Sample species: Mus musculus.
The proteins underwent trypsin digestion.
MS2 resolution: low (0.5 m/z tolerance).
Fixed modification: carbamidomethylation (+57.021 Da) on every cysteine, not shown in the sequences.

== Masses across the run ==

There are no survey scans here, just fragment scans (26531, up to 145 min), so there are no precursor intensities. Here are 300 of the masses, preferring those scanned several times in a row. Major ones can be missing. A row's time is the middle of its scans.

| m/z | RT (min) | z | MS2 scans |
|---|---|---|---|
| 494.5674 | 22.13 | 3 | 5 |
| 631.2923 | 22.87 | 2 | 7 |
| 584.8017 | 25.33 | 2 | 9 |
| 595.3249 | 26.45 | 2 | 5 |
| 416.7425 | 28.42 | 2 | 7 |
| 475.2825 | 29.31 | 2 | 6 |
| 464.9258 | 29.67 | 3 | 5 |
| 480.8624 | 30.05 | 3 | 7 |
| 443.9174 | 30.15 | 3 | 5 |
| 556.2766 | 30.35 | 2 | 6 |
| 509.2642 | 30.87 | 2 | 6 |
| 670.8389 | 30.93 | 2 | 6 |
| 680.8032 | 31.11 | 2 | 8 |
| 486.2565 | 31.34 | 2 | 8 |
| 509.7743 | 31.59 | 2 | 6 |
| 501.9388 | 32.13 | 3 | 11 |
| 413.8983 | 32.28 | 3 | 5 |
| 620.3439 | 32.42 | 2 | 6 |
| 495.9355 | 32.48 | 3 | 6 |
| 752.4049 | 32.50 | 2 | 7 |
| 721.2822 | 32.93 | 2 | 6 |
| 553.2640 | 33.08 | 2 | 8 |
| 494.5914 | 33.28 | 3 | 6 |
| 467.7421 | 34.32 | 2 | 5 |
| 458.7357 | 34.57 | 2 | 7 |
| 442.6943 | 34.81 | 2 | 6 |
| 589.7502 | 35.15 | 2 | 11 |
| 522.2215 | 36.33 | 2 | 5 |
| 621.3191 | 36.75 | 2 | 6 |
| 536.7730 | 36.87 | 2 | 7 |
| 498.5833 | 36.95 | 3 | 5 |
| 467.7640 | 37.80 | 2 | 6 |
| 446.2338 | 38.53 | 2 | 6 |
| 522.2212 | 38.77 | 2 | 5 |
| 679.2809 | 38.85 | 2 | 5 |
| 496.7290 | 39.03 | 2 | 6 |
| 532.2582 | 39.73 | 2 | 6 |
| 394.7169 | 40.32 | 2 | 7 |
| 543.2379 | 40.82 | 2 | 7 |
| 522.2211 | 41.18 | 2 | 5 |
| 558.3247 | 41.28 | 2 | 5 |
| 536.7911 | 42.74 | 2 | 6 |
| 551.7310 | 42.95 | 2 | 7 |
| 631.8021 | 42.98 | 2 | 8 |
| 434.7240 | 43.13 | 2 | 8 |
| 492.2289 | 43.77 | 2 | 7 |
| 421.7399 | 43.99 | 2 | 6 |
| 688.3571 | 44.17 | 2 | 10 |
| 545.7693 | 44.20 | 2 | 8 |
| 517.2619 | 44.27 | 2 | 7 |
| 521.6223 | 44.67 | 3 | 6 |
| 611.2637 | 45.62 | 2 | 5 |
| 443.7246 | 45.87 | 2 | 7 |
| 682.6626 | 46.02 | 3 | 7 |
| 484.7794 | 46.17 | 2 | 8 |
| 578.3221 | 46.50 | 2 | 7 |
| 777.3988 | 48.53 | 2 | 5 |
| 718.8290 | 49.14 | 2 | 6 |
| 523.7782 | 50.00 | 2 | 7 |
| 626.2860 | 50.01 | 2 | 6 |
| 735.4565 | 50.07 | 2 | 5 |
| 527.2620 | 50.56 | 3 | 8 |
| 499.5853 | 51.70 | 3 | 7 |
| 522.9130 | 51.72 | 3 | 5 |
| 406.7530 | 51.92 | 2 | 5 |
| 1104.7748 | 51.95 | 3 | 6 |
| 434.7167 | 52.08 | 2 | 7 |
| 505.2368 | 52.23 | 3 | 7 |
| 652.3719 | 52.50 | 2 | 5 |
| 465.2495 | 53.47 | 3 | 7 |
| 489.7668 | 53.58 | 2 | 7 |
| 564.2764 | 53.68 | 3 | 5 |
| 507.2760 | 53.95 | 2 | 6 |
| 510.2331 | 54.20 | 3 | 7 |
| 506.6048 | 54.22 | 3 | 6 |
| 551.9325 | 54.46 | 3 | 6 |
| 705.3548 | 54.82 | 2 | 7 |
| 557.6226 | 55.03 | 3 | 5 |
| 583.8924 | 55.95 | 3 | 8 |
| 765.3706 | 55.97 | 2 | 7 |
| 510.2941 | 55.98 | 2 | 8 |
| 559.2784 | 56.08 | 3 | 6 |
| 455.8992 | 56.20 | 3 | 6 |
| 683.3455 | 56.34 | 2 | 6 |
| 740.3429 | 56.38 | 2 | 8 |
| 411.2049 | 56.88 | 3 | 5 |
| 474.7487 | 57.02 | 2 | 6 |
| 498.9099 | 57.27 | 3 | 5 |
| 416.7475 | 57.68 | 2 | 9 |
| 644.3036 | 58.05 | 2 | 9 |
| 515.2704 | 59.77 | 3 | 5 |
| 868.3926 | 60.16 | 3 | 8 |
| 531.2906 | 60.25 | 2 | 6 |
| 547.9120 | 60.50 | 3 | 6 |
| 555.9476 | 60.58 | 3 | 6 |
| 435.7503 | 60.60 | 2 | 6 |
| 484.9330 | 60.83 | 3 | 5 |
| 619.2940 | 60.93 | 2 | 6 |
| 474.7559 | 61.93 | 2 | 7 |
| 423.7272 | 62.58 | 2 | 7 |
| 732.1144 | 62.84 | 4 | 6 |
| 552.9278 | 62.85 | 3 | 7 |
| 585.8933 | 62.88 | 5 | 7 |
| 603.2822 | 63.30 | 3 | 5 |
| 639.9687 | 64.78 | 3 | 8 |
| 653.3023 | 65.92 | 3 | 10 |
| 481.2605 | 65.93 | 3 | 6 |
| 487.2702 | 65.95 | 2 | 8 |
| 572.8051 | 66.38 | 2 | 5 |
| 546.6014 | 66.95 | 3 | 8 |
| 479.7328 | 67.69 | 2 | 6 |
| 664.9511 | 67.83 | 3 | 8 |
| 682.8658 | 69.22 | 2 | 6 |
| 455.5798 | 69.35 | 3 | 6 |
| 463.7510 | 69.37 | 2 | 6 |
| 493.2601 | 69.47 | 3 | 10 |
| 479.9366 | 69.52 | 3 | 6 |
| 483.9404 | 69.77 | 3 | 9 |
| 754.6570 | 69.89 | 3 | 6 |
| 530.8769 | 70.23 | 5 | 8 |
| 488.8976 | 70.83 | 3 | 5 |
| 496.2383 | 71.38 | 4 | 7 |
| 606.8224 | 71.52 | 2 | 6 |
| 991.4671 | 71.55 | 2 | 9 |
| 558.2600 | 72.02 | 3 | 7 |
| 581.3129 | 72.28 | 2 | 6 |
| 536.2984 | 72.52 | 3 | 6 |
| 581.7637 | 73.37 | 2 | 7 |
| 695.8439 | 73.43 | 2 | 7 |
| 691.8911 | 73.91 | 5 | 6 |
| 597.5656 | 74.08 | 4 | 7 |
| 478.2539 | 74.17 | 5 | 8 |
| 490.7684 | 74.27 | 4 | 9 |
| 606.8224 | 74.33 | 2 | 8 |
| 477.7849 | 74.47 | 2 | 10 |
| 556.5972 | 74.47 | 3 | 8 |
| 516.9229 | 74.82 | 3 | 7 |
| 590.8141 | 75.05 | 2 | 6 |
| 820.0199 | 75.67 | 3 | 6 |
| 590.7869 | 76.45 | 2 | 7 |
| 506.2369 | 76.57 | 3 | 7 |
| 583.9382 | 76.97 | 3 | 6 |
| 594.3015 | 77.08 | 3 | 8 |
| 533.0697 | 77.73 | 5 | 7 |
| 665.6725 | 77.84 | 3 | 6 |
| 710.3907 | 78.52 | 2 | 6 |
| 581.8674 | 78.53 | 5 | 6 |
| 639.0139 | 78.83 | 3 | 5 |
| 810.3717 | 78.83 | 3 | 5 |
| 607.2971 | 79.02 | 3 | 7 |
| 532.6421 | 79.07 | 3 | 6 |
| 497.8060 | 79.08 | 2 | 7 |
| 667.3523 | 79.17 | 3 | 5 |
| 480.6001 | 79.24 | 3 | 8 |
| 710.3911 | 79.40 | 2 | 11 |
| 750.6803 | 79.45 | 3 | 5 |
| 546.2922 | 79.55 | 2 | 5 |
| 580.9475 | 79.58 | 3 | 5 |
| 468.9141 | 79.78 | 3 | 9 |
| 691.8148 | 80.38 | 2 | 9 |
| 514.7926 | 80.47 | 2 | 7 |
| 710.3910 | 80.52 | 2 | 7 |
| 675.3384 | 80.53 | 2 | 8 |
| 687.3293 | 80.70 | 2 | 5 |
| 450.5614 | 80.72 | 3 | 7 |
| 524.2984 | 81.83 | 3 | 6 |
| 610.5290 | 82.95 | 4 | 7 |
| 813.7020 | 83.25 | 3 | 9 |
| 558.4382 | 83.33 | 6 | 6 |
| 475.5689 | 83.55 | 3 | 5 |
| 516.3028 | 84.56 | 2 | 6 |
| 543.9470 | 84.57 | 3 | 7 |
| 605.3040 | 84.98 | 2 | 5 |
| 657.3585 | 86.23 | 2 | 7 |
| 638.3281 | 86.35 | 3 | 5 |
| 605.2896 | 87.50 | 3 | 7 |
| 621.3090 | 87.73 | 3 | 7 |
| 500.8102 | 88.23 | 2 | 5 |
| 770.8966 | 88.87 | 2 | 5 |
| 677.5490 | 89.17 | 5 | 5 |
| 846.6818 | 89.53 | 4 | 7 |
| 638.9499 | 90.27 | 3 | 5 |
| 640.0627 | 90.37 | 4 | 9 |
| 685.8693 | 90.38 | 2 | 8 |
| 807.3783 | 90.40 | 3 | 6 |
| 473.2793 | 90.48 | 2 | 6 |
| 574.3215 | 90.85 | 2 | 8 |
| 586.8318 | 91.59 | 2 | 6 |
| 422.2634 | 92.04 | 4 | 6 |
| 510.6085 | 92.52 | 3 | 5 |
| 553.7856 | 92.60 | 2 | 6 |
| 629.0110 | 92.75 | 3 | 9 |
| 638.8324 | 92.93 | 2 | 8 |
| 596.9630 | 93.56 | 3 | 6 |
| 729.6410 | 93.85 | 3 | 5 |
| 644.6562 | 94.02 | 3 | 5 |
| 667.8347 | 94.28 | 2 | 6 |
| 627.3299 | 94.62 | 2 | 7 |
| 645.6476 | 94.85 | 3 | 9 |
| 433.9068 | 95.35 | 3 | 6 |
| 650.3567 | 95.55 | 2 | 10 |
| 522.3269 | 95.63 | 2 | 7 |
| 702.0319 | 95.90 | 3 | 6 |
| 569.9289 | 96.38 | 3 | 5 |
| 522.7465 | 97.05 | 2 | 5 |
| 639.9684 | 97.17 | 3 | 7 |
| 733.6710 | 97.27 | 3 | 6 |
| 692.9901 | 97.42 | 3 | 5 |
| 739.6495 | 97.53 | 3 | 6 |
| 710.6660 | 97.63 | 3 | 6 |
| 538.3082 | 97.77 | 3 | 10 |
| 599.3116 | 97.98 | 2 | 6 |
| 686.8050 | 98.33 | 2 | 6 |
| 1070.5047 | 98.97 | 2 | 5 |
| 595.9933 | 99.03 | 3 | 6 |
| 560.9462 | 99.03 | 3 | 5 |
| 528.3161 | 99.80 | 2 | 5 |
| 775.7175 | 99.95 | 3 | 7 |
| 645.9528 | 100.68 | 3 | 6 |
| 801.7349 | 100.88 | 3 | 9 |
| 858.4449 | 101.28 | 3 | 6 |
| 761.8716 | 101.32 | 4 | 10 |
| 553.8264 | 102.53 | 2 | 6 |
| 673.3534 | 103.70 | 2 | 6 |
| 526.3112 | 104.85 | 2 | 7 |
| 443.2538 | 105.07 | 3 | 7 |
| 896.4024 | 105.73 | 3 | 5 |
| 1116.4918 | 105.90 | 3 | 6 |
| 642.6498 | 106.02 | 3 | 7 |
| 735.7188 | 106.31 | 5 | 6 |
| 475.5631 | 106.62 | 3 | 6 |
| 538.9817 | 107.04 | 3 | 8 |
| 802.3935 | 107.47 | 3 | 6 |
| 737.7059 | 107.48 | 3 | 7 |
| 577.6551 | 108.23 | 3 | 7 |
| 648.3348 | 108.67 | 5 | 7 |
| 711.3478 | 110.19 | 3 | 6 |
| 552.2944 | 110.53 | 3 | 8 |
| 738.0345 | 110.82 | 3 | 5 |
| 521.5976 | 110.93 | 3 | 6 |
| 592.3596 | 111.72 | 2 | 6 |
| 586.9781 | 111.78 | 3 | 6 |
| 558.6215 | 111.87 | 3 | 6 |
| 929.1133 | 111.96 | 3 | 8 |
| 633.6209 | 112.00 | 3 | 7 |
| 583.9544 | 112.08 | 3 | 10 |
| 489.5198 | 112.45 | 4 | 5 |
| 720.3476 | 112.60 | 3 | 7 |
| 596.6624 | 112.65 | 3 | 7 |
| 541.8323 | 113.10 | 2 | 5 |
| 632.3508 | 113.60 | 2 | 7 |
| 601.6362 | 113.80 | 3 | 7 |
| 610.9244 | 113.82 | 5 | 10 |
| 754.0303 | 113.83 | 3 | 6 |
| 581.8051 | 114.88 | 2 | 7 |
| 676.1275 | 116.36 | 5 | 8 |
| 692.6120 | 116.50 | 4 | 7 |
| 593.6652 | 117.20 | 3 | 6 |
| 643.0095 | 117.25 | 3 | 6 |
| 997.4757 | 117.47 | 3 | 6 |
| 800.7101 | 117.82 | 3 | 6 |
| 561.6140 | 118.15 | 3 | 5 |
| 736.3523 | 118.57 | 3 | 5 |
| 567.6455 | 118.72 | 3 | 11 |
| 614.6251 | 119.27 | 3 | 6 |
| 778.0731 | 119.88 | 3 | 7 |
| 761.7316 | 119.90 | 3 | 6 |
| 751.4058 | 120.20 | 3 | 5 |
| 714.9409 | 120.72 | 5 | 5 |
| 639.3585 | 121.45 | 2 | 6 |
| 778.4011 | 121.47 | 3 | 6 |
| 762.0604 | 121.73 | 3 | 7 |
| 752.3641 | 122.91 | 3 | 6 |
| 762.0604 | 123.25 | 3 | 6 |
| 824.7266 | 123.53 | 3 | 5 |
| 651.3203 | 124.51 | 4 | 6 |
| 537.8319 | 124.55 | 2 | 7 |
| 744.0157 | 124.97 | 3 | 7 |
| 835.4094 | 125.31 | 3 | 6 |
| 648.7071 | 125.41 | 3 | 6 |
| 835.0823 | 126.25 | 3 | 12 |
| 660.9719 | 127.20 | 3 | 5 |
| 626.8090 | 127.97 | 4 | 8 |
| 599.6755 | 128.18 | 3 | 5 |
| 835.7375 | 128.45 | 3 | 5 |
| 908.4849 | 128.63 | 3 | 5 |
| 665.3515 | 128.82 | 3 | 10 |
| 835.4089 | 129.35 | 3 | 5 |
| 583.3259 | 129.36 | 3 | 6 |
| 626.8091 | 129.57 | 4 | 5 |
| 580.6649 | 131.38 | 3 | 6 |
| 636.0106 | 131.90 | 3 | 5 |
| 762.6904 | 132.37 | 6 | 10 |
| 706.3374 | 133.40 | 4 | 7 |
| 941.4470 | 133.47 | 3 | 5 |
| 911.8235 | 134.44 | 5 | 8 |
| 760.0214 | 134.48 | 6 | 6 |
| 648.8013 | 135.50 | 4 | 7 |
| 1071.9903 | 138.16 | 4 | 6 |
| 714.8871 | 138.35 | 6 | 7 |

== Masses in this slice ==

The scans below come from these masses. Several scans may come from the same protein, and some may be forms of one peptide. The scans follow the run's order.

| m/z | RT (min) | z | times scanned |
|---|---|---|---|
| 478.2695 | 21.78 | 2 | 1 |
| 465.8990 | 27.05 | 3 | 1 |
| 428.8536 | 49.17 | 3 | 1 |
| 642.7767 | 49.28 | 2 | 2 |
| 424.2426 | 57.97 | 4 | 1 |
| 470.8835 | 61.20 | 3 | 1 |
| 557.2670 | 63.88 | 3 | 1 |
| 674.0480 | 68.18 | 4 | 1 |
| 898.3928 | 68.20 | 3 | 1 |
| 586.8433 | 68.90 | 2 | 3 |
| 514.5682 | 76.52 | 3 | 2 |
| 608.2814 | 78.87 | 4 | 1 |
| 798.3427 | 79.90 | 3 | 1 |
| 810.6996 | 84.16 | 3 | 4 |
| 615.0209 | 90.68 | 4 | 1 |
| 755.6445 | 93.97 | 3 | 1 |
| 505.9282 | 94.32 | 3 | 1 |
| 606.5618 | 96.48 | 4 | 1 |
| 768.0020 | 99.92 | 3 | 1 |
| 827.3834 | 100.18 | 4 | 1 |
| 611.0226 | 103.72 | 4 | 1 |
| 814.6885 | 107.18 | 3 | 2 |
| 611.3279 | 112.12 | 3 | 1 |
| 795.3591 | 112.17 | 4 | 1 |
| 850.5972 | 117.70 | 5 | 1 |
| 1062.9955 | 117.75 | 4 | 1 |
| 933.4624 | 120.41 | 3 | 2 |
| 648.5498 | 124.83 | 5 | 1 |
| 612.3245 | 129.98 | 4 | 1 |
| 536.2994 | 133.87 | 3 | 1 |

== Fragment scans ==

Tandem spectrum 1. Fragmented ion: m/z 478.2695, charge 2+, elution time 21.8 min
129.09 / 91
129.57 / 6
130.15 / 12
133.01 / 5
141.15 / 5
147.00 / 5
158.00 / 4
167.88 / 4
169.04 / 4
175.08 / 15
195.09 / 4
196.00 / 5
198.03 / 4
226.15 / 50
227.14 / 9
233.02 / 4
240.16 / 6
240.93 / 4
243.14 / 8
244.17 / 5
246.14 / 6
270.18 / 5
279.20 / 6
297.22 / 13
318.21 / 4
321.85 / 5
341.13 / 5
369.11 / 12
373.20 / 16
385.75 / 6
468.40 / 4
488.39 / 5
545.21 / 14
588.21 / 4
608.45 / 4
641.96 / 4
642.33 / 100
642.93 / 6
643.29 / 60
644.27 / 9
Interpretation: ANKPGDVVR
Chance of being right: 0.90
Peaks accounted for: [(175.08, "y1"), (297.22, "b3-NH3"), (373.20, "y3"), (385.75, "y7++"), (488.39, "y4"), (545.21, "y5"), (642.33, "y6")]

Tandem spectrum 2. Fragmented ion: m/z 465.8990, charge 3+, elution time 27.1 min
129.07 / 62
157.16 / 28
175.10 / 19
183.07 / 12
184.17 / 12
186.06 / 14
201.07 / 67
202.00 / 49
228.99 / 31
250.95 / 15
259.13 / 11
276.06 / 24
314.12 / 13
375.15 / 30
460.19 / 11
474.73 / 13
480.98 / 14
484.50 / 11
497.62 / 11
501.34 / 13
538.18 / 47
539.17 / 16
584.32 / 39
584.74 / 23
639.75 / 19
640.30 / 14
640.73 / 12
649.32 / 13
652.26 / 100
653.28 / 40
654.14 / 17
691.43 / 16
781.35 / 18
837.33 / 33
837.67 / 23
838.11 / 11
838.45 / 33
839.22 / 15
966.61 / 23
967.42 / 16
Interpretation: VESNEGKNYVTR
Chance of being right: 0.99
Peaks accounted for: [(175.10, "y1"), (201.07, "a2"), (228.99, "b2"), (259.13, "y2-NH3"), (276.06, "y2"), (375.15, "y3"), (460.19, "precursor-H2O+++"), (474.73, "y8-H2O++"), (538.18, "y4"), (539.17, "y4 iso1"), (584.32, "y10++"), (639.75, "y11-H2O++"), (652.26, "y5"), (653.28, "y5 iso1"), (837.33, "y7")]

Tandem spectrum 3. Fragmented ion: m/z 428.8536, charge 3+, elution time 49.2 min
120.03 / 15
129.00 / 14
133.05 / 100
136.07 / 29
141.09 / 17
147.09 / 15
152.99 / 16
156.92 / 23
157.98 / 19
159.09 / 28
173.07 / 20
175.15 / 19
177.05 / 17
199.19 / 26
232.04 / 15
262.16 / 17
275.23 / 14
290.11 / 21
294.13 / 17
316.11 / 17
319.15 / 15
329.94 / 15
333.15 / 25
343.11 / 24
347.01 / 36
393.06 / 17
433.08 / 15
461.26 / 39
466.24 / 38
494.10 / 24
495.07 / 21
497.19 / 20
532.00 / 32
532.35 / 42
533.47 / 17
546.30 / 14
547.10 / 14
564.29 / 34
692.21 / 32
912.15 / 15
Interpretation: CEGFVCAQTGR
Chance of being right: 0.99
Peaks accounted for: [(120.03, "imm F"), (133.05, "a1"), (175.15, "y1"), (232.04, "y2"), (262.16, "a2"), (290.11, "b2"), (316.11, "y3-NH3"), (319.15, "a3"), (333.15, "y3"), (347.01, "b3 or y6++"), (461.26, "y4"), (494.10, "b4"), (532.35, "y5"), (533.47, "y5 iso1"), (692.21, "y6")]

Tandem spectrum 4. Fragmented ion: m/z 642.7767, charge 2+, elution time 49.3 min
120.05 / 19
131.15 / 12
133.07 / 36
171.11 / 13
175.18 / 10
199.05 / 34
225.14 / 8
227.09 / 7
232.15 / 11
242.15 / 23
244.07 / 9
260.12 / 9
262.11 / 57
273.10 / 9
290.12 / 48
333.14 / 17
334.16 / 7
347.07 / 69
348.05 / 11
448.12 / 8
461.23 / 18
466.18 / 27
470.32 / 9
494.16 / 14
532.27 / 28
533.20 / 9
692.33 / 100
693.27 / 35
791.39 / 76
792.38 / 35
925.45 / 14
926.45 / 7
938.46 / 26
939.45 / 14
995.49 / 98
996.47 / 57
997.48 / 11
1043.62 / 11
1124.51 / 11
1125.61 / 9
Same neutral mass as scan 3, in a different charge state and at about the same time. Recurring here: scan 3's b2, b4, y1, y2, y3, y4, y5 and y6.
Interpretation: CEGFVCAQTGR
Chance of being right: 0.99
Peaks accounted for: [(120.05, "imm F"), (133.07, "a1"), (175.18, "y1"), (232.15, "y2"), (262.11, "a2"), (273.10, "b2-NH3"), (290.12, "b2"), (333.14, "y3"), (347.07, "b3"), (461.23, "y4"), (466.18, "a4"), (494.16, "b4"), (532.27, "y5"), (533.20, "y5 iso1"), (692.33, "y6"), (693.27, "y6 iso1"), (791.39, "y7"), (792.38, "y7 iso1"), (938.46, "y8"), (939.45, "y8 iso1"), (995.49, "y9"), (996.47, "y9 iso1"), (1124.51, "y10"), (1125.61, "y10 iso1")]

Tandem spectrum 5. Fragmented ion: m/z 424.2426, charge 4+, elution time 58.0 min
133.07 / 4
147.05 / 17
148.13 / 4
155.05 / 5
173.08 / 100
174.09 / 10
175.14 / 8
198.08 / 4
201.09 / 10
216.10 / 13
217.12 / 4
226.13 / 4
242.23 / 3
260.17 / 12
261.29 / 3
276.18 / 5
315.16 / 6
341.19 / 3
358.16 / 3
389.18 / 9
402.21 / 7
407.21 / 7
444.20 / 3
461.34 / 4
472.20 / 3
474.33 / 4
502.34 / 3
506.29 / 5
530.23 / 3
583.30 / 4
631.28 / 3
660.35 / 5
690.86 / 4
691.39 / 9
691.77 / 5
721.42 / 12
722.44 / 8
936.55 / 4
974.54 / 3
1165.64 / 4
Interpretation: LSISKDNSKSQVFLK
Chance of being right: 0.99
Peaks accounted for: [(147.05, "y1"), (173.08, "a2"), (201.09, "b2"), (242.23, "y2-H2O"), (260.17, "y2"), (389.18, "y3-H2O"), (407.21, "y3"), (506.29, "y4"), (583.30, "y10++"), (690.86, "y12++"), (721.42, "y6"), (936.55, "y8"), (1165.64, "y10")]

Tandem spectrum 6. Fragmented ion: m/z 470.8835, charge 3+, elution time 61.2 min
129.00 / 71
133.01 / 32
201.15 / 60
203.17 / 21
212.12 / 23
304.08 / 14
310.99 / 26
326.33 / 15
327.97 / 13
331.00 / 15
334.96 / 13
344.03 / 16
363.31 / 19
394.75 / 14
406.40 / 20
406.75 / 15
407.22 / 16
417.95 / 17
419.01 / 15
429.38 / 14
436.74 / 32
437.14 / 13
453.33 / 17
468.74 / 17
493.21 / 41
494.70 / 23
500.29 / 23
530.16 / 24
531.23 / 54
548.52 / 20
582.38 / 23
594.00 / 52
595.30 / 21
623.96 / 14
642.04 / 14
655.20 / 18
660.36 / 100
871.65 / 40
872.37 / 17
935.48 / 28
Interpretation: CSDIM[+15.9949]KEINER
Chance of being right: 0.99
Peaks accounted for: [(133.01, "a1"), (304.08, "y2"), (331.00, "y5++"), (363.31, "b3"), (394.75, "y6++"), (417.95, "y10+++ or y3"), (531.23, "y4"), (582.38, "y9++"), (660.36, "y5"), (935.48, "y7")]

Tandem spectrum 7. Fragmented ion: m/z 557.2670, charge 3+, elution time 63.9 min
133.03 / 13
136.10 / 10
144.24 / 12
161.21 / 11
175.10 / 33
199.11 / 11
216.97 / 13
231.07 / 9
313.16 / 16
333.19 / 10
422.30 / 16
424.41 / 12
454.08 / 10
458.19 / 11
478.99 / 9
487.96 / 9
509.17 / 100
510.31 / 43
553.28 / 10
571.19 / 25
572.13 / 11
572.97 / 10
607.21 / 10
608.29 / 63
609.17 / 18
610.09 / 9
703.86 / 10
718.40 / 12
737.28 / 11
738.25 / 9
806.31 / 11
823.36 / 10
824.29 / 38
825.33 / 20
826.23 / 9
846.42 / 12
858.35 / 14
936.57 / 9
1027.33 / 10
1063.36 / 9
Interpretation: KALEEFQSEVSSCR
Chance of being right: 0.99
Peaks accounted for: [(175.10, "y1"), (313.16, "b3"), (422.30, "y3"), (458.19, "b8-H2O++"), (509.17, "y4"), (510.31, "y4 iso1"), (553.28, "b5-H2O"), (571.19, "b5"), (572.13, "b5 iso1"), (608.29, "y5"), (609.17, "y5 iso1"), (718.40, "b6"), (737.28, "y6"), (806.31, "y7-H2O"), (824.29, "y7"), (825.33, "y7 iso1"), (846.42, "b7")]

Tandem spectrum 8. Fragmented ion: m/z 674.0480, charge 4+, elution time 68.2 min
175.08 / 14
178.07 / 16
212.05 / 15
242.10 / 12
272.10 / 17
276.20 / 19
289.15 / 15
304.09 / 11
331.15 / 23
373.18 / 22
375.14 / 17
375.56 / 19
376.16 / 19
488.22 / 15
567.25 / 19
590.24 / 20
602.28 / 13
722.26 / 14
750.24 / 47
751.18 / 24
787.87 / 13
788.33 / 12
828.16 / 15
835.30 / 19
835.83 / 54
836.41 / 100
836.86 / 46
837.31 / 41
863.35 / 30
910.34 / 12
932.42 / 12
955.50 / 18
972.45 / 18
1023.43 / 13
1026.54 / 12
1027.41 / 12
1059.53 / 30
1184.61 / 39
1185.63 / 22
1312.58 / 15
Interpretation: GSRCECICPGGFQGTACEVTYRK
Chance of being right: 0.99
Peaks accounted for: [(375.56, "b6++"), (567.25, "y4"), (590.24, "b5"), (722.26, "a6"), (750.24, "b6"), (751.18, "b6 iso1"), (787.87, "y14++"), (835.83, "y15++"), (863.35, "b7"), (955.50, "y7"), (972.45, "y17++"), (1023.43, "b8"), (1026.54, "y8"), (1184.61, "y10"), (1185.63, "y10 iso1"), (1312.58, "y11")]

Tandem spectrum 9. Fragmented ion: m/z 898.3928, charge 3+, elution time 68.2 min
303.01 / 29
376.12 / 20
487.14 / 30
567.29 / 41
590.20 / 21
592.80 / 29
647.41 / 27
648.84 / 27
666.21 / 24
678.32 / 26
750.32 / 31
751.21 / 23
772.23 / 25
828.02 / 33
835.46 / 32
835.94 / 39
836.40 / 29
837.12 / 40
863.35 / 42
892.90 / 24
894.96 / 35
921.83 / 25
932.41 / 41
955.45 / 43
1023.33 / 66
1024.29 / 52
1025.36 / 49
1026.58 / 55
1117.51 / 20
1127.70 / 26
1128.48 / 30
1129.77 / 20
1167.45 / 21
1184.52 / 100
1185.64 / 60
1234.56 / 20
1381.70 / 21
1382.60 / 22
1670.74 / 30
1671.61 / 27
Same neutral mass as scan 8, at another charge and at about the same time. The peaks in common include scan 8's b6, b7, b8, y4, y7, y8, y10 and y15++.
Interpretation: GSRCECICPGGFQGTACEVTYRK
Chance of being right: 0.99
Peaks accounted for: [(303.01, "y2"), (376.12, "b6++"), (567.29, "y4"), (590.20, "b5"), (592.80, "y10++"), (648.84, "y17+++"), (666.21, "y5"), (750.32, "b6"), (835.94, "y15++"), (863.35, "b7"), (955.45, "y7"), (1023.33, "b8"), (1024.29, "b8 iso1"), (1026.58, "y8"), (1127.70, "y9"), (1167.45, "y10-NH3"), (1184.52, "y10"), (1185.64, "y10 iso1"), (1234.56, "b11"), (1381.70, "b12"), (1382.60, "b12 iso1"), (1670.74, "y15"), (1671.61, "y15 iso1")]

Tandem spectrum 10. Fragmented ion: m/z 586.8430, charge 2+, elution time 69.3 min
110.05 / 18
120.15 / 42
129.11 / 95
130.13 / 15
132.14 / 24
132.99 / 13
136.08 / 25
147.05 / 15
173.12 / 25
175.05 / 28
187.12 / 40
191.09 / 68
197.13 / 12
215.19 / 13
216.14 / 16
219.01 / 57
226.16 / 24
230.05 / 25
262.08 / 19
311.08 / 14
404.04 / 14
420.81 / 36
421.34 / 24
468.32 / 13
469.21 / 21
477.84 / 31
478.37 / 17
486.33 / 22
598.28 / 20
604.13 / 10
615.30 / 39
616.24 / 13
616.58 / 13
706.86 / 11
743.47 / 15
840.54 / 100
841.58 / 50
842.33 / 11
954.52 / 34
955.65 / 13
Interpretation: AFNPKEVLVR
Chance of being right: 0.99
Peaks accounted for: [(120.15, "imm F"), (175.05, "y1"), (191.09, "a2"), (219.01, "b2"), (420.81, "y7++"), (468.32, "y4-H2O"), (477.84, "y8++"), (486.33, "y4"), (598.28, "y5-NH3"), (615.30, "y5"), (616.24, "y5 iso1"), (743.47, "y6"), (840.54, "y7"), (841.58, "y7 iso1"), (954.52, "y8"), (955.65, "y8 iso1")]

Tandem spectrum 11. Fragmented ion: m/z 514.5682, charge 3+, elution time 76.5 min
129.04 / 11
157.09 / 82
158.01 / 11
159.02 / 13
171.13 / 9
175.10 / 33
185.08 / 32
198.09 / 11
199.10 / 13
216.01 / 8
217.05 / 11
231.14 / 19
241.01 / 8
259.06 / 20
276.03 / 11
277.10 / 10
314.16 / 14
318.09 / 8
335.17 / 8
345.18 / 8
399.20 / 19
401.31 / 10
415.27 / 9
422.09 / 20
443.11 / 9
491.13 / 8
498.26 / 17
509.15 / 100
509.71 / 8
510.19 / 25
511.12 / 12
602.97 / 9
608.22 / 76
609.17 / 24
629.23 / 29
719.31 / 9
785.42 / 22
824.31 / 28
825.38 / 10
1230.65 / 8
Relative to scan 7, this peptide measures about 128.10 Da lighter. The peaks in common include scan 7's y1, y3, y4, y5 and y7. Moved by the same mass: that scan's b3 to 185.08 (b2 here), b5 to 443.11 (b4 here).
Interpretation: ALEEFQSEVSSCR
Chance of being right: 0.99
Peaks accounted for: [(157.09, "a2 or y1-H2O"), (175.10, "y1"), (185.08, "b2"), (314.16, "b3"), (318.09, "y2-NH3"), (335.17, "y2"), (422.09, "y3"), (443.11, "b4"), (491.13, "y4-H2O"), (509.15, "y4"), (608.22, "y5"), (609.17, "y5 iso1"), (719.31, "y6-H2O"), (824.31, "y7"), (825.38, "y7 iso1")]

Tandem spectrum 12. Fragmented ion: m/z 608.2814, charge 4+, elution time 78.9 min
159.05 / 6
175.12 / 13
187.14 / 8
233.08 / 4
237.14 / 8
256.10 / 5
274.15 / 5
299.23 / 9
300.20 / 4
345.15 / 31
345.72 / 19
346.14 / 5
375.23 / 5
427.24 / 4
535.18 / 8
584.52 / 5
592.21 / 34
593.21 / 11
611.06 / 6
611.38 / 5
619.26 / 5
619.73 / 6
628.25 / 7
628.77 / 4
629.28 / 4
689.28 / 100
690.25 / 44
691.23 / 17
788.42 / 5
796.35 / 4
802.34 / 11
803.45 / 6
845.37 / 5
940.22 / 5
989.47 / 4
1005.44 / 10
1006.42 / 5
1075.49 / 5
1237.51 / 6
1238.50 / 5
Interpretation: KAVQNSCGCYSVSSVLPGCAER via the M+1 peak
Chance of being right: 0.99
Peaks accounted for: [(175.12, "y1"), (299.23, "b3"), (345.15, "y6++"), (375.23, "y3"), (427.24, "b4"), (535.18, "y4"), (592.21, "y5"), (593.21, "y5 iso1"), (611.38, "b6-NH3"), (619.26, "b11-H2O++"), (689.28, "y6"), (690.25, "y6 iso1"), (788.42, "b7"), (802.34, "y7"), (803.45, "y7 iso1"), (845.37, "b8"), (1005.44, "b9"), (1006.42, "b9 iso1"), (1075.49, "y10"), (1237.51, "b11-H2O")]

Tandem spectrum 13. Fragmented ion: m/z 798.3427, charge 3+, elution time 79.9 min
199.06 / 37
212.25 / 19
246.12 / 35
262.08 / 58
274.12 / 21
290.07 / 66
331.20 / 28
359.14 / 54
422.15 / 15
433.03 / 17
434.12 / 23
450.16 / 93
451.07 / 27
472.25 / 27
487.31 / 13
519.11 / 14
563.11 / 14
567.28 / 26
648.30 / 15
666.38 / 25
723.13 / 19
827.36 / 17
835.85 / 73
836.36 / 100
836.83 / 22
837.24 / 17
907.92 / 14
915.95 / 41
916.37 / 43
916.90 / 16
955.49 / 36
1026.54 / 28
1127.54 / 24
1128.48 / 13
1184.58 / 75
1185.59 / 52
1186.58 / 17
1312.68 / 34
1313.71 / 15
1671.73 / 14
Against scan 9, the neutral mass is about 300.15 Da lighter. The peaks in common include that scan's y4, y5, y7, y8, y9, y10 and y15++. Moved by the same mass: that scan's b5 to 290.07 (b2 here), b6 to 450.16 (b3 here), b7 to 563.11 (b4 here), b8 to 723.13 (b5 here).
Interpretation: CECICPGGFQGTACEVTYRK
Chance of being right: 0.99
Peaks accounted for: [(262.08, "a2"), (290.07, "b2"), (422.15, "a3"), (450.16, "b3"), (451.07, "b3 iso1"), (487.31, "y12+++"), (563.11, "b4"), (567.28, "y4"), (666.38, "y5"), (723.13, "b5"), (827.36, "y15-NH3++ or y15-H2O++"), (836.36, "y15++"), (916.37, "y16++"), (955.49, "y7"), (1026.54, "y8"), (1127.54, "y9"), (1128.48, "y9 iso1"), (1184.58, "y10"), (1185.59, "y10 iso1"), (1312.68, "y11"), (1313.71, "y11 iso1")]

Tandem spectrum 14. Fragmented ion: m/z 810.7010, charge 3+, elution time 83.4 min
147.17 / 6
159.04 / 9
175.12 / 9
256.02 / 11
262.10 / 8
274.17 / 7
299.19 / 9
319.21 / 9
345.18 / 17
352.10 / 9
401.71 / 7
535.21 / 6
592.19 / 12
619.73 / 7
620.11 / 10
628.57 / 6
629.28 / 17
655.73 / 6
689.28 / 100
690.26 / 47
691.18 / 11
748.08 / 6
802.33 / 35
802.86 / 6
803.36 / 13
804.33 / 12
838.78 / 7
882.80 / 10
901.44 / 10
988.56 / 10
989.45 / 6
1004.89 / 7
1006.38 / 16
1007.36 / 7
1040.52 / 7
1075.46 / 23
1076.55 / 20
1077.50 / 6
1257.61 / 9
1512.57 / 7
Interpretation: KAVQN[+0.9840]SCGCYSVSSVLPGCAER
Chance of being right: 0.75
Also possible: KAVQ[+0.9840]NSCGCYSVSSVLPGCAER [0.25]
Peaks accounted for (best match): [(175.12, "y1"), (299.19, "b3"), (345.18, "y6++"), (401.71, "y7++"), (535.21, "y4"), (592.19, "y5"), (619.73, "b11-H2O++"), (628.57, "b11++"), (629.28, "b6"), (689.28, "y6"), (690.26, "y6 iso1"), (802.33, "y7"), (901.44, "y8"), (988.56, "y9"), (1006.38, "b9"), (1007.36, "b9 iso1"), (1075.46, "y10"), (1512.57, "b14-NH3")]

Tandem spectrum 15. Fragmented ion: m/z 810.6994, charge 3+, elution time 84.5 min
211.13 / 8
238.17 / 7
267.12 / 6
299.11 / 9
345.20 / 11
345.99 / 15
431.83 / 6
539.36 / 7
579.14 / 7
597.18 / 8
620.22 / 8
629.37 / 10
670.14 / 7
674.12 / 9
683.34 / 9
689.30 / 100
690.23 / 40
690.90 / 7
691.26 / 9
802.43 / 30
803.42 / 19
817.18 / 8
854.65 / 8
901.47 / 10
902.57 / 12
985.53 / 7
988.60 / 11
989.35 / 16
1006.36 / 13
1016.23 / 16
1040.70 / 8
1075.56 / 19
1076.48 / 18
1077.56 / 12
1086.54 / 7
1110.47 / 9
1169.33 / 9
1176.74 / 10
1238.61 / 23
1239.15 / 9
Interpretation: KAVQN[+0.9840]SCGCYSVSSVLPGCAER
Chance of being right: 0.70
Also possible: KAVQ[+0.9840]NSCGCYSVSSVLPGCAER [0.20]
Peaks accounted for (best match): [(299.11, "b3"), (345.20, "y6++"), (629.37, "b6"), (689.30, "y6"), (690.23, "y6 iso1"), (802.43, "y7"), (803.42, "y7 iso1"), (901.47, "y8"), (988.60, "y9"), (989.35, "b9-NH3"), (1006.36, "b9"), (1075.56, "y10"), (1169.33, "b10")]

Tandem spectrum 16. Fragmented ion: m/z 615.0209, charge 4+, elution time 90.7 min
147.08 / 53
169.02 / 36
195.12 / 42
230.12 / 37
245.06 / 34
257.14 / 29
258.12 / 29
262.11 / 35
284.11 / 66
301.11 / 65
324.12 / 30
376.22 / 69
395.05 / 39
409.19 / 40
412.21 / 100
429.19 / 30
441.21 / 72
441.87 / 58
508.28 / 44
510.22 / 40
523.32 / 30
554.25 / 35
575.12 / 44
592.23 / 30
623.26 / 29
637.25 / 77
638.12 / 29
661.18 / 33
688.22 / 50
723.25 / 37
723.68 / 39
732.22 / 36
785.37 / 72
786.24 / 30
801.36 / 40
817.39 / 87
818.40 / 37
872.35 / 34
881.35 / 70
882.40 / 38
Interpretation: QGDQYSCMVGHEALPM[+15.9949]NFTQK
Chance of being right: 0.90
Peaks accounted for: [(147.08, "y1"), (257.14, "y2-H2O"), (258.12, "y2-NH3"), (301.11, "b3"), (376.22, "y3"), (429.19, "b4"), (523.32, "y4"), (592.23, "b5"), (637.25, "y5"), (638.12, "y5 iso1"), (732.22, "b13++"), (881.35, "y7"), (882.40, "y7 iso1")]

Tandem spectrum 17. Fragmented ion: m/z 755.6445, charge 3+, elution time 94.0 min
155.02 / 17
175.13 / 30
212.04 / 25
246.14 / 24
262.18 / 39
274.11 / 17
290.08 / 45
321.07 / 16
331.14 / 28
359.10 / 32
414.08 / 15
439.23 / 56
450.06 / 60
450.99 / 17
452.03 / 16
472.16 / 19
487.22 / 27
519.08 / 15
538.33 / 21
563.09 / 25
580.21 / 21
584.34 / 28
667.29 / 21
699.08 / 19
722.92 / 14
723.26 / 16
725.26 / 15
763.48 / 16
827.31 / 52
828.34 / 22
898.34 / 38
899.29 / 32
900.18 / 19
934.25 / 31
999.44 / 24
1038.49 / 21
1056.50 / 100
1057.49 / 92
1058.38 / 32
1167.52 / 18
Compared with scan 13, this peptide measures about 128.09 Da lighter. Recurring here: that scan's b2, b3 and b4. Moved by the same mass: that scan's y4 to 439.23 (y3 here), y5 to 538.33 (y4 here), y7 to 827.31 (y6 here), y8 to 898.34 (y7 here), y9 to 999.44 (y8 here).
Interpretation: CECICPGGFQGTACEVTYR
Chance of being right: 0.99
Peaks accounted for: [(175.13, "y1"), (262.18, "a2"), (290.08, "b2"), (321.07, "y2-NH3"), (414.08, "y6++"), (439.23, "y3"), (450.06, "b3"), (450.99, "b3 iso1"), (538.33, "y4"), (563.09, "b4"), (667.29, "y5"), (723.26, "b5 or y13++"), (827.31, "y6"), (828.34, "y6 iso1"), (898.34, "y7"), (934.25, "b8"), (999.44, "y8"), (1038.49, "y9-H2O"), (1056.50, "y9"), (1167.52, "y10-NH3")]

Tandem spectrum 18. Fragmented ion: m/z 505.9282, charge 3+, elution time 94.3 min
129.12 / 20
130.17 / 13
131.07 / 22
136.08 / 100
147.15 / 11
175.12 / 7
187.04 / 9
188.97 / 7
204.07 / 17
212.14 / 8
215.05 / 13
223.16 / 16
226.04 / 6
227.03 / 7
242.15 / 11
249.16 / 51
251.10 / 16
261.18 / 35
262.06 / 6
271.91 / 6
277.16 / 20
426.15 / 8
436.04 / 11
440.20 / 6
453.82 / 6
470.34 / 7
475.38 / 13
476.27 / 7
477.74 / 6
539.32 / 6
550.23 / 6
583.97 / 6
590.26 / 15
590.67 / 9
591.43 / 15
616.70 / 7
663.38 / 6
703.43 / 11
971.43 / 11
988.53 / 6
Interpretation: YLYSGQTLDTLGGK
Chance of being right: 0.99
Peaks accounted for: [(129.12, "y1-H2O"), (131.07, "y3++"), (136.08, "imm Y"), (147.15, "y1"), (187.04, "y2-NH3"), (204.07, "y2"), (249.16, "a2"), (261.18, "y3"), (277.16, "b2"), (440.20, "b3"), (475.38, "y5"), (590.26, "y6"), (703.43, "y7")]

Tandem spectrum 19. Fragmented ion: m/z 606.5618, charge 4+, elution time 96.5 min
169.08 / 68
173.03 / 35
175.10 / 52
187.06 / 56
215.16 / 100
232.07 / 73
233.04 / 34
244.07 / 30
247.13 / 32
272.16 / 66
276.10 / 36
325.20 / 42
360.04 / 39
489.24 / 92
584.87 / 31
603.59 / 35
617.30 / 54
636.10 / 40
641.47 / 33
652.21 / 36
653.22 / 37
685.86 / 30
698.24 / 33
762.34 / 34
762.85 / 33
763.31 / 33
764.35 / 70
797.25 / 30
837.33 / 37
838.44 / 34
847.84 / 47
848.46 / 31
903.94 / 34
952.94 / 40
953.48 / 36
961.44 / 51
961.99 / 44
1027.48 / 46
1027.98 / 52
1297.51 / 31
Relative to scan 2, the neutral mass is about 1027.54 Da heavier. Shared peaks include scan 2's y1, y2, y5 and y7.
Interpretation: VDGVMDLGIKVESNEGKNYVTR
Chance of being right: 0.99
Peaks accounted for: [(175.10, "y1"), (187.06, "a2"), (215.16, "b2"), (244.07, "a3"), (272.16, "b3"), (276.10, "y2"), (617.30, "b6"), (641.47, "y17+++"), (652.21, "y5"), (698.24, "y12++"), (762.34, "y13++"), (837.33, "y7"), (847.84, "y15++"), (903.94, "y16++"), (961.44, "y17++"), (1027.48, "y18++")]

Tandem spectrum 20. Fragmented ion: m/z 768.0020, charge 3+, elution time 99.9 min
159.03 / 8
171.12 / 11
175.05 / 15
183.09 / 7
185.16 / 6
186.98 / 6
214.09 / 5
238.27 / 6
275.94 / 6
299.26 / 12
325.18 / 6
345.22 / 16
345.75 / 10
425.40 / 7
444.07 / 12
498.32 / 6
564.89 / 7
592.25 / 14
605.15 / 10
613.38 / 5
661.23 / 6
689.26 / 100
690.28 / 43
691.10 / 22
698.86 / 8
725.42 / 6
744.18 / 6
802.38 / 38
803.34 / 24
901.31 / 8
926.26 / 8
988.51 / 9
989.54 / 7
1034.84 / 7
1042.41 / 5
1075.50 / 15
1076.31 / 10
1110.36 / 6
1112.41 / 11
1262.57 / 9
Interpretation: AVQN[+0.9840]SCGCYSVSSVLPGCAER
Chance of being right: 0.40
Also possible: none of these [0.60]
Peaks accounted for: [(171.12, "b2"), (175.05, "y1"), (299.26, "b3"), (345.22, "y6++"), (564.89, "b10++"), (592.25, "y5"), (605.15, "b11-H2O++"), (661.23, "b6"), (689.26, "y6"), (690.28, "y6 iso1"), (802.38, "y7"), (803.34, "y7 iso1"), (988.51, "y9"), (1075.50, "y10"), (1076.31, "y10 iso1"), (1110.36, "b10-H2O")]

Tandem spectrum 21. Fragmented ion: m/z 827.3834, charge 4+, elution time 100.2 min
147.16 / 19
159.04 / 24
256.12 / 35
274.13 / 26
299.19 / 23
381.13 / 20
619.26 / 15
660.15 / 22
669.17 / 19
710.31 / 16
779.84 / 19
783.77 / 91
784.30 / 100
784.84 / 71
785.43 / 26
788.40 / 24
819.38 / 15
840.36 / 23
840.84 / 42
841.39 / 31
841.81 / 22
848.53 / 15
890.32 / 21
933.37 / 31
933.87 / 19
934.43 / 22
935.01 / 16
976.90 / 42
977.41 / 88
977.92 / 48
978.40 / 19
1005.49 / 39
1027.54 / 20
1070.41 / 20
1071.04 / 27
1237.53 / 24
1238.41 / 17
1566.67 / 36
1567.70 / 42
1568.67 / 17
Interpretation: KAVQNSCGCYSVSSVLPGCAERWNSGASFK
Chance of being right: 0.90
Peaks accounted for: [(147.16, "y1"), (159.04, "imm W"), (299.19, "b3"), (381.13, "y3"), (710.31, "y7"), (784.30, "y14++"), (788.40, "b7"), (840.36, "y15++"), (890.32, "y16++"), (933.37, "y17++"), (977.41, "y18++"), (1005.49, "b9"), (1070.41, "y20++"), (1237.53, "b11-H2O"), (1238.41, "b11-H2O iso1"), (1566.67, "y14"), (1567.70, "y14 iso1")]

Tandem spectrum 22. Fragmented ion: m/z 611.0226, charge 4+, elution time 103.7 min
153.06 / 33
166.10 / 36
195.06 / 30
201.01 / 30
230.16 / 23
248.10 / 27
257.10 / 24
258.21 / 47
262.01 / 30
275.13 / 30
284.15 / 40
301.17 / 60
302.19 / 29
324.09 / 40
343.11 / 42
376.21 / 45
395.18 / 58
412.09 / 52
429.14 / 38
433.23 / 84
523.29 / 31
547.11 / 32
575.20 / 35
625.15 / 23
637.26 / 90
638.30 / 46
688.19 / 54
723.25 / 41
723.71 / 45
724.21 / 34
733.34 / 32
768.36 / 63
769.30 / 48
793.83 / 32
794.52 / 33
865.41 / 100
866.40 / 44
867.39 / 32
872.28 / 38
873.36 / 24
Compared with scan 16, this peptide measures about 15.99 Da lighter. Shared peaks include that scan's b3, b4, y3, y4 and y5. Moved by the same mass: that scan's y7 to 865.41.
Interpretation: QGDQYSCMVGHEALPMNFTQK
Chance of being right: 0.90
Peaks accounted for: [(257.10, "y2-H2O"), (262.01, "y4++"), (275.13, "y2"), (301.17, "b3"), (376.21, "y3"), (429.14, "b4"), (523.29, "y4"), (637.26, "y5"), (638.30, "y5 iso1"), (768.36, "y6"), (865.41, "y7"), (866.40, "y7 iso1")]

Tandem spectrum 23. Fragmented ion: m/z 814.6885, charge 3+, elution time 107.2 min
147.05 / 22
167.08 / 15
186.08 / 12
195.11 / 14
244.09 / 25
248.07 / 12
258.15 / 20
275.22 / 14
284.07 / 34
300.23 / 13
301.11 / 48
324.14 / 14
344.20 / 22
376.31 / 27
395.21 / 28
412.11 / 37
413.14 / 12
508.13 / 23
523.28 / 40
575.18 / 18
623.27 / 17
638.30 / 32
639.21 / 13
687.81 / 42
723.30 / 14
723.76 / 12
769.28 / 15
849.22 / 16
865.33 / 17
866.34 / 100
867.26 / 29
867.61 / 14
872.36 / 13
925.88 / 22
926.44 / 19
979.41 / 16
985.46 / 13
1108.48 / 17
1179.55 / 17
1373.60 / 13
Against scan 22, this peptide measures about 0.98 Da heavier. Shared peaks include scan 22's b3, y2, y3 and y4.
Interpretation: QGDQYSCMVGHEALPMN[+0.9840]FTQK
Chance of being right: 0.99
Peaks accounted for: [(147.05, "y1"), (186.08, "b2"), (258.15, "y2-NH3"), (275.22, "y2"), (284.07, "b3-NH3"), (301.11, "b3"), (376.31, "y3"), (412.11, "b4-NH3"), (413.14, "b4-NH3 iso1"), (523.28, "y4"), (575.18, "b5-NH3"), (623.27, "b11-H2O++"), (638.30, "y5"), (639.21, "y5 iso1"), (687.81, "y12++ or b12-H2O++"), (723.30, "b13-H2O++"), (769.28, "y6"), (866.34, "y7"), (867.26, "y7 iso1"), (925.88, "y16++"), (979.41, "y8"), (1108.48, "b10-H2O"), (1179.55, "y10"), (1373.60, "y12")]

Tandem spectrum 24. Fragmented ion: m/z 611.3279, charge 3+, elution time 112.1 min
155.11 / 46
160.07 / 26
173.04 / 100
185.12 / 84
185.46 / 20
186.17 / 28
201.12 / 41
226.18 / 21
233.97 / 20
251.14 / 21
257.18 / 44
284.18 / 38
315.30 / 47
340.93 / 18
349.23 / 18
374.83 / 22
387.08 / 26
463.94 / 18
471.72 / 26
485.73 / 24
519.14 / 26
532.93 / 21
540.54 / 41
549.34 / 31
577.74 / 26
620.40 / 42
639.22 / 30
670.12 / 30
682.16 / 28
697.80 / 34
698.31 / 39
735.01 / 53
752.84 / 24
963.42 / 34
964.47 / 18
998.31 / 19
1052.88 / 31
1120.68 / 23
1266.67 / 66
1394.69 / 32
Interpretation: VLPQKFGVDLDASTWR
Chance of being right: 0.90
Peaks accounted for: [(185.12, "a2"), (284.18, "b5++"), (540.54, "b10-H2O++ or y14+++"), (549.34, "y4"), (620.40, "y5"), (698.31, "y12++"), (752.84, "y13-H2O++"), (963.42, "y8"), (964.47, "y8 iso1"), (1266.67, "y11"), (1394.69, "y12")]

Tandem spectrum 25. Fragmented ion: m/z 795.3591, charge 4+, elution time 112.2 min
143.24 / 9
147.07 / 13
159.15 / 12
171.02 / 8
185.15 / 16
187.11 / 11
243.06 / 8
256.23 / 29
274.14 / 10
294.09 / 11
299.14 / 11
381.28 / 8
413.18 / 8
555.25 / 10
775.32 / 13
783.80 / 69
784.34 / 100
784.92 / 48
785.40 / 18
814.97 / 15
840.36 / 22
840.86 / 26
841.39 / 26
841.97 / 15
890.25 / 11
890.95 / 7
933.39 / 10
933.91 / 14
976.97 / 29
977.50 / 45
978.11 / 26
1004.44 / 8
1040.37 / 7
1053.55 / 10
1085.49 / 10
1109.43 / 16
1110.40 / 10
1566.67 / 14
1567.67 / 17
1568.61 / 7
Against scan 21, the neutral mass is about 128.10 Da lighter. The peaks in common include scan 21's y1, y3, y14, y14++, y16++ and y18++. Shifted by that mass: scan 21's b3 to 171.02 (b2 here).
Interpretation: AVQNSCGCYSVSSVLPGCAERWNSGASFK
Chance of being right: 0.90
Peaks accounted for: [(143.24, "a2"), (147.07, "y1"), (159.15, "imm W"), (171.02, "b2"), (294.09, "y2"), (299.14, "b3"), (381.28, "y3"), (413.18, "b4"), (775.32, "y14-NH3++ or y14-H2O++"), (784.34, "y14++"), (840.36, "y15++ or y23+++"), (890.25, "y16++"), (933.91, "y17++"), (976.97, "y18++"), (1040.37, "b9"), (1109.43, "b10-H2O"), (1566.67, "y14")]

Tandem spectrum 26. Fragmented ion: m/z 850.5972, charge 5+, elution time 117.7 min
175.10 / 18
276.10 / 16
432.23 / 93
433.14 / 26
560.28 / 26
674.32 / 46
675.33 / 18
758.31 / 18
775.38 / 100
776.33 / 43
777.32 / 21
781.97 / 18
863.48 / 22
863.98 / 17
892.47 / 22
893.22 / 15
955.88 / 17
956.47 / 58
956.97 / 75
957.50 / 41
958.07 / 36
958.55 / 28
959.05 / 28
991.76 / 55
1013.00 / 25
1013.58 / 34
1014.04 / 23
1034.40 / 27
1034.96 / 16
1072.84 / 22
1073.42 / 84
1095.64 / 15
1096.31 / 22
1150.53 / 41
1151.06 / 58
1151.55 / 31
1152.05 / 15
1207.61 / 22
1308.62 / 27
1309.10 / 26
Interpretation: YRHTYLLRPSQFYGELCDLSDKEVEDCVTNQPCR
Chance of being right: 0.90
Peaks accounted for: [(175.10, "y1"), (432.23, "y3"), (433.14, "y3 iso1"), (560.28, "y4"), (674.32, "y5"), (675.33, "y5 iso1"), (758.31, "y6-NH3"), (775.38, "y6"), (776.33, "y6 iso1"), (781.97, "b12++"), (863.48, "b13++"), (956.97, "b15++"), (1013.00, "b16++"), (1034.40, "y8"), (1072.84, "b26+++"), (1150.53, "b18++"), (1308.62, "b21++")]

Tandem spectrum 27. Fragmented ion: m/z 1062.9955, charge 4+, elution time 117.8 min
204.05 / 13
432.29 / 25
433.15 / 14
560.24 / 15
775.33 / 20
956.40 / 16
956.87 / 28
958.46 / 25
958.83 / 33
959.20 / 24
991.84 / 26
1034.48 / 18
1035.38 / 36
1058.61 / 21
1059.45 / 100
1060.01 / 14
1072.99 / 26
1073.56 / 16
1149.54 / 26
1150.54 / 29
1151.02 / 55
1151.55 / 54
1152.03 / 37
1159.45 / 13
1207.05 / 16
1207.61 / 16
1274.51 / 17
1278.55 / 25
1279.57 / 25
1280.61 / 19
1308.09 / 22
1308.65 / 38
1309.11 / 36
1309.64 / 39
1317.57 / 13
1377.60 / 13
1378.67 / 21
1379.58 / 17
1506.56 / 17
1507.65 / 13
The same neutral mass as scan 26, at another charge and at about the same time. The peaks in common include that scan's b15++, b18++, y3, y4, y6 and y8.
Interpretation: YRHTYLLRPSQFYGELCDLSDKEVEDCVTNQPCR
Chance of being right: 0.90
Peaks accounted for: [(432.29, "y3"), (560.24, "y4"), (775.33, "y6"), (956.87, "b15++"), (958.46, "b23+++"), (1034.48, "y8"), (1058.61, "precursor-H2O++++"), (1149.54, "y9"), (1151.02, "b18++"), (1207.05, "b19++"), (1278.55, "y10"), (1279.57, "y10 iso1"), (1308.09, "b21++"), (1377.60, "y11"), (1506.56, "y12"), (1507.65, "y12 iso1")]

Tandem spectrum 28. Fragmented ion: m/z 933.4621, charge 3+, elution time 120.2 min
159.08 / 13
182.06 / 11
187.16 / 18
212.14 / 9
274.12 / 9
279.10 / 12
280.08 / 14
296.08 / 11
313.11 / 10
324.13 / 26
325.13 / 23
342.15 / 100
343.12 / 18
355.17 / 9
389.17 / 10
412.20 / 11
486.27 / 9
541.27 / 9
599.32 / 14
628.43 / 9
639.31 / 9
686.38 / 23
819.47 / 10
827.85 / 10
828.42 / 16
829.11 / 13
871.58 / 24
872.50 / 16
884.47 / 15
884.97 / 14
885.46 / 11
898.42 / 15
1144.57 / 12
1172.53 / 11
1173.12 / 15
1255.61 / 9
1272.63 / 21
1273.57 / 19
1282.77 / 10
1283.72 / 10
Interpretation: TIDRLSGKPTNVSVSVIMSEGDGICY
Chance of being right: 0.90
Peaks accounted for: [(182.06, "y1"), (187.16, "a2"), (324.13, "y2-H2O"), (342.15, "y2"), (486.27, "b4"), (599.32, "b5"), (686.38, "b6"), (828.42, "b16++"), (871.58, "b8"), (872.50, "b8 iso1"), (884.47, "b17++"), (1144.57, "y10 or b22++"), (1172.53, "b23++"), (1282.77, "b12"), (1283.72, "y24-H2O++")]

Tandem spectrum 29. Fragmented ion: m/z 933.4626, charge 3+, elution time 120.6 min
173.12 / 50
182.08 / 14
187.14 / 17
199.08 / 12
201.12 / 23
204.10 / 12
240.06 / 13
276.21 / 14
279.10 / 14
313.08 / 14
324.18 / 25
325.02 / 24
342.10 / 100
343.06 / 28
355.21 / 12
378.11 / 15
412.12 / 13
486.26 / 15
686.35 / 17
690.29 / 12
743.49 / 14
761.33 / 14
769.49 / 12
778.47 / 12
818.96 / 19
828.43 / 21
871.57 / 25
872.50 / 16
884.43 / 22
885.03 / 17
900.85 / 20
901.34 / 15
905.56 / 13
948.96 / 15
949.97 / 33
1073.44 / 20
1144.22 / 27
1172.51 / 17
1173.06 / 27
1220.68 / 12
Same precursor as scan 28 and at about the same time. Recurring here: scan 28's b4, b6, b8, b16++, b17++, y1 and y2.
Interpretation: TIDRLSGKPTNVSVSVIMSEGDGICY
Chance of being right: 0.90
Peaks accounted for: [(182.08, "y1"), (187.14, "a2"), (324.18, "y2-H2O"), (342.10, "y2"), (486.26, "b4"), (686.35, "b6"), (743.49, "b7"), (769.49, "b15-H2O++"), (778.47, "b15++"), (818.96, "b16-H2O++"), (828.43, "b16++"), (871.57, "b8"), (872.50, "b8 iso1"), (884.43, "b17++"), (949.97, "b18++"), (1144.22, "b22++"), (1173.06, "b23++")]

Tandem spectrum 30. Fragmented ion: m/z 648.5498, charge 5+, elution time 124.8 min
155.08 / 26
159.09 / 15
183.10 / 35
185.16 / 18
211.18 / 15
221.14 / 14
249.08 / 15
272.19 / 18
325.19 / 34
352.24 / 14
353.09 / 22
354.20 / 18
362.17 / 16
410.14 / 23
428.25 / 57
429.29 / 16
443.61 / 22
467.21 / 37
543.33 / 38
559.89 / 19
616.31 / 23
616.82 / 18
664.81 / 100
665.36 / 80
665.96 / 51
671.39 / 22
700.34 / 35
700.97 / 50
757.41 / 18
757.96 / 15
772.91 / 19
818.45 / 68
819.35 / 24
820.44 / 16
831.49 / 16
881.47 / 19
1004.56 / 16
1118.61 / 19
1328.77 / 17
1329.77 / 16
Interpretation: QAGLDTHLSGKEQLTFLAPLNSVFKDGVPR
Chance of being right: 0.90
Peaks accounted for: [(183.10, "b2-NH3"), (272.19, "y2"), (352.24, "b4-H2O"), (362.17, "b7++"), (428.25, "y4"), (429.29, "y4 iso1"), (467.21, "b5-H2O"), (543.33, "y5"), (559.89, "y10++"), (616.31, "y11++"), (664.81, "y12++"), (671.39, "y6"), (700.34, "y13++"), (757.41, "y14++"), (772.91, "y21+++"), (818.45, "y7"), (819.35, "y7 iso1"), (881.47, "y16++"), (1004.56, "y9"), (1118.61, "y10"), (1328.77, "y12"), (1329.77, "y12 iso1")]

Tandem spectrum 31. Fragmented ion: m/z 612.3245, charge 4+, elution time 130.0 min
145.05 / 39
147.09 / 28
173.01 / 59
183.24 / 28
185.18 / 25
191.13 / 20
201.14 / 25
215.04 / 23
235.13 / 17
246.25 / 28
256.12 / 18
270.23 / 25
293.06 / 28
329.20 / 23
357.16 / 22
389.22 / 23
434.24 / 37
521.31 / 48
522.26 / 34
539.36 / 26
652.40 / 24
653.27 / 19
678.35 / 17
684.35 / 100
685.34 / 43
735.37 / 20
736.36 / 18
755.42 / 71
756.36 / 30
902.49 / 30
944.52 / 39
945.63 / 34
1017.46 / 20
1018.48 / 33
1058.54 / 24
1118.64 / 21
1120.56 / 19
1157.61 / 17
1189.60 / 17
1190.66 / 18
Interpretation: IKAEPLYELVTATDFAYSSTVK
Chance of being right: 0.99
Peaks accounted for: [(147.09, "y1"), (246.25, "y2"), (270.23, "b5++"), (329.20, "y3-H2O"), (434.24, "y4"), (521.31, "y5"), (539.36, "b5"), (652.40, "b6"), (684.35, "y6"), (685.34, "y6 iso1"), (755.42, "y7"), (756.36, "y7 iso1"), (902.49, "y8"), (944.52, "b8"), (1017.46, "y9"), (1058.54, "y19-H2O++"), (1118.64, "y10"), (1189.60, "y11")]

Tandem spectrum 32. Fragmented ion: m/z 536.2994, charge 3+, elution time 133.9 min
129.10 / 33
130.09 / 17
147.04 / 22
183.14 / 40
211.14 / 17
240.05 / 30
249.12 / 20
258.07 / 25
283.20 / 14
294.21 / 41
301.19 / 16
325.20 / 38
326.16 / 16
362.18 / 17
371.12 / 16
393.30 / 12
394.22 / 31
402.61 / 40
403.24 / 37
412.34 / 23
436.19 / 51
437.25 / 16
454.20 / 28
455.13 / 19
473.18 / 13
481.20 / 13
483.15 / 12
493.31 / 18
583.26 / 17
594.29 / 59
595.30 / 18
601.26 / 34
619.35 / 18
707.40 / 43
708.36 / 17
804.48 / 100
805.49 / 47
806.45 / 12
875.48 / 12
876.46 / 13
Interpretation: EQLTFLAPLNSVFK
Chance of being right: 0.99
Peaks accounted for: [(129.10, "y1-H2O"), (147.04, "y1"), (240.05, "b2-H2O"), (258.07, "b2"), (294.21, "y2"), (371.12, "b3"), (393.30, "y3 or b7-H2O++"), (402.61, "y7++ or b7++"), (454.20, "b4-H2O"), (594.29, "y5"), (595.30, "y5 iso1"), (601.26, "b5-H2O"), (707.40, "y6"), (708.36, "y6 iso1"), (804.48, "y7"), (805.49, "y7 iso1"), (875.48, "y8")]

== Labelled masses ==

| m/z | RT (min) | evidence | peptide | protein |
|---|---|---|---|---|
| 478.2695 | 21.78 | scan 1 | ANKPGDVVR | Lap3 |
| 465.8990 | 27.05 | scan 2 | VESNEGKNYVTR | C8b |
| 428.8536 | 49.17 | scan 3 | CEGFVCAQTGR | C8b |
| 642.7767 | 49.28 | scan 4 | CEGFVCAQTGR | C8b |
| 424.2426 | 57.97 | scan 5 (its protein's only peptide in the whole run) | LSISKDNSKSQVFLK | Igh (rests on one peptide) |
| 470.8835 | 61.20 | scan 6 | CSDIM[+15.9949]KEINER | C8b |
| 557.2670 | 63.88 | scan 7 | KALEEFQSEVSSCR | C8b |
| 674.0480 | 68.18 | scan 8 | GSRCECICPGGFQGTACEVTYRK | C8b |
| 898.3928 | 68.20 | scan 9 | GSRCECICPGGFQGTACEVTYRK | C8b |
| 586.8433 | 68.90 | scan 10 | AFNPKEVLVR | Ig alpha chain C region (P01878) |
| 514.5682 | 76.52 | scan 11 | ALEEFQSEVSSCR | C8b |
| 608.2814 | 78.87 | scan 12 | KAVQNSCGCYSVSSVLPGCAER via the M+1 peak | Ig alpha chain C region (P01878) |
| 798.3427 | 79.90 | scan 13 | CECICPGGFQGTACEVTYRK | C8b |
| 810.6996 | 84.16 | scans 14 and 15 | KAVQN[+0.9840]SCGCYSVSSVLPGCAER (site uncertain) | Ig alpha chain C region (P01878) |
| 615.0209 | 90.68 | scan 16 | QGDQYSCMVGHEALPM[+15.9949]NFTQK | Ig alpha chain C region (P01878) |
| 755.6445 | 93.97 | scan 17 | CECICPGGFQGTACEVTYR | C8b |
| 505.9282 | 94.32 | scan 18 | YLYSGQTLDTLGGK | Tgfbi |
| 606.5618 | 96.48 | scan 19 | VDGVMDLGIKVESNEGKNYVTR | C8b |
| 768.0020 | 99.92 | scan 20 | AVQN[+0.9840]SCGCYSVSSVLPGCAER (only a guess) | Ig alpha chain C region (P01878), if the peptide is right |
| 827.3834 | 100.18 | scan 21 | KAVQNSCGCYSVSSVLPGCAERWNSGASFK | Ig alpha chain C region (P01878) |
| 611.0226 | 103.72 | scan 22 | QGDQYSCMVGHEALPMNFTQK | Ig alpha chain C region (P01878) |
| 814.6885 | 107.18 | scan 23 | QGDQYSCMVGHEALPMN[+0.9840]FTQK | Ig alpha chain C region (P01878) |
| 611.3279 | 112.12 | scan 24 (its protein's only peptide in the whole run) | VLPQKFGVDLDASTWR | Gart (rests on one peptide) |
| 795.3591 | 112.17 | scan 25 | AVQNSCGCYSVSSVLPGCAERWNSGASFK | Ig alpha chain C region (P01878) |
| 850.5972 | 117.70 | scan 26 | YRHTYLLRPSQFYGELCDLSDKEVEDCVTNQPCR | C8b |
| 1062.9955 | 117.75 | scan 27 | YRHTYLLRPSQFYGELCDLSDKEVEDCVTNQPCR | C8b |
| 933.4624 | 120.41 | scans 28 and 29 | TIDRLSGKPTNVSVSVIMSEGDGICY | Ig alpha chain C region (P01878) |
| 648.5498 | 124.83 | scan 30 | QAGLDTHLSGKEQLTFLAPLNSVFKDGVPR | Tgfbi |
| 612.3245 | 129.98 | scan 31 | IKAEPLYELVTATDFAYSSTVK | C8b |
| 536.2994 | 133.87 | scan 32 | EQLTFLAPLNSVFK | Tgfbi |

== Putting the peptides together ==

- Scans 2, 3, 4, 6, 7, 8, 9, 11, 13, 17, 19, 26, 27 and 31: 11 peptides of Complement component C8 beta chain (C8b, Q8BH35). These scans cover residues 83-116, 121-131, 259-280, 402-412, 464-485, 490-503 and 517-539 of its 589 residues.
- Scans 10, 12, 14, 15, 16, 21, 22, 23, 25, 28 and 29: 6 peptides of Ig alpha chain C region (P01878). These scans cover residues 165-194, 245-254 and 298-344 of its 344 residues. Scan 20 may belong here too.
- Scans 18, 30 and 32: 3 peptides of Transforming growth factor-beta-induced protein ig-h3 (Tgfbi, P82198). These scans cover residues 397-426 and 448-461 of its 683 residues.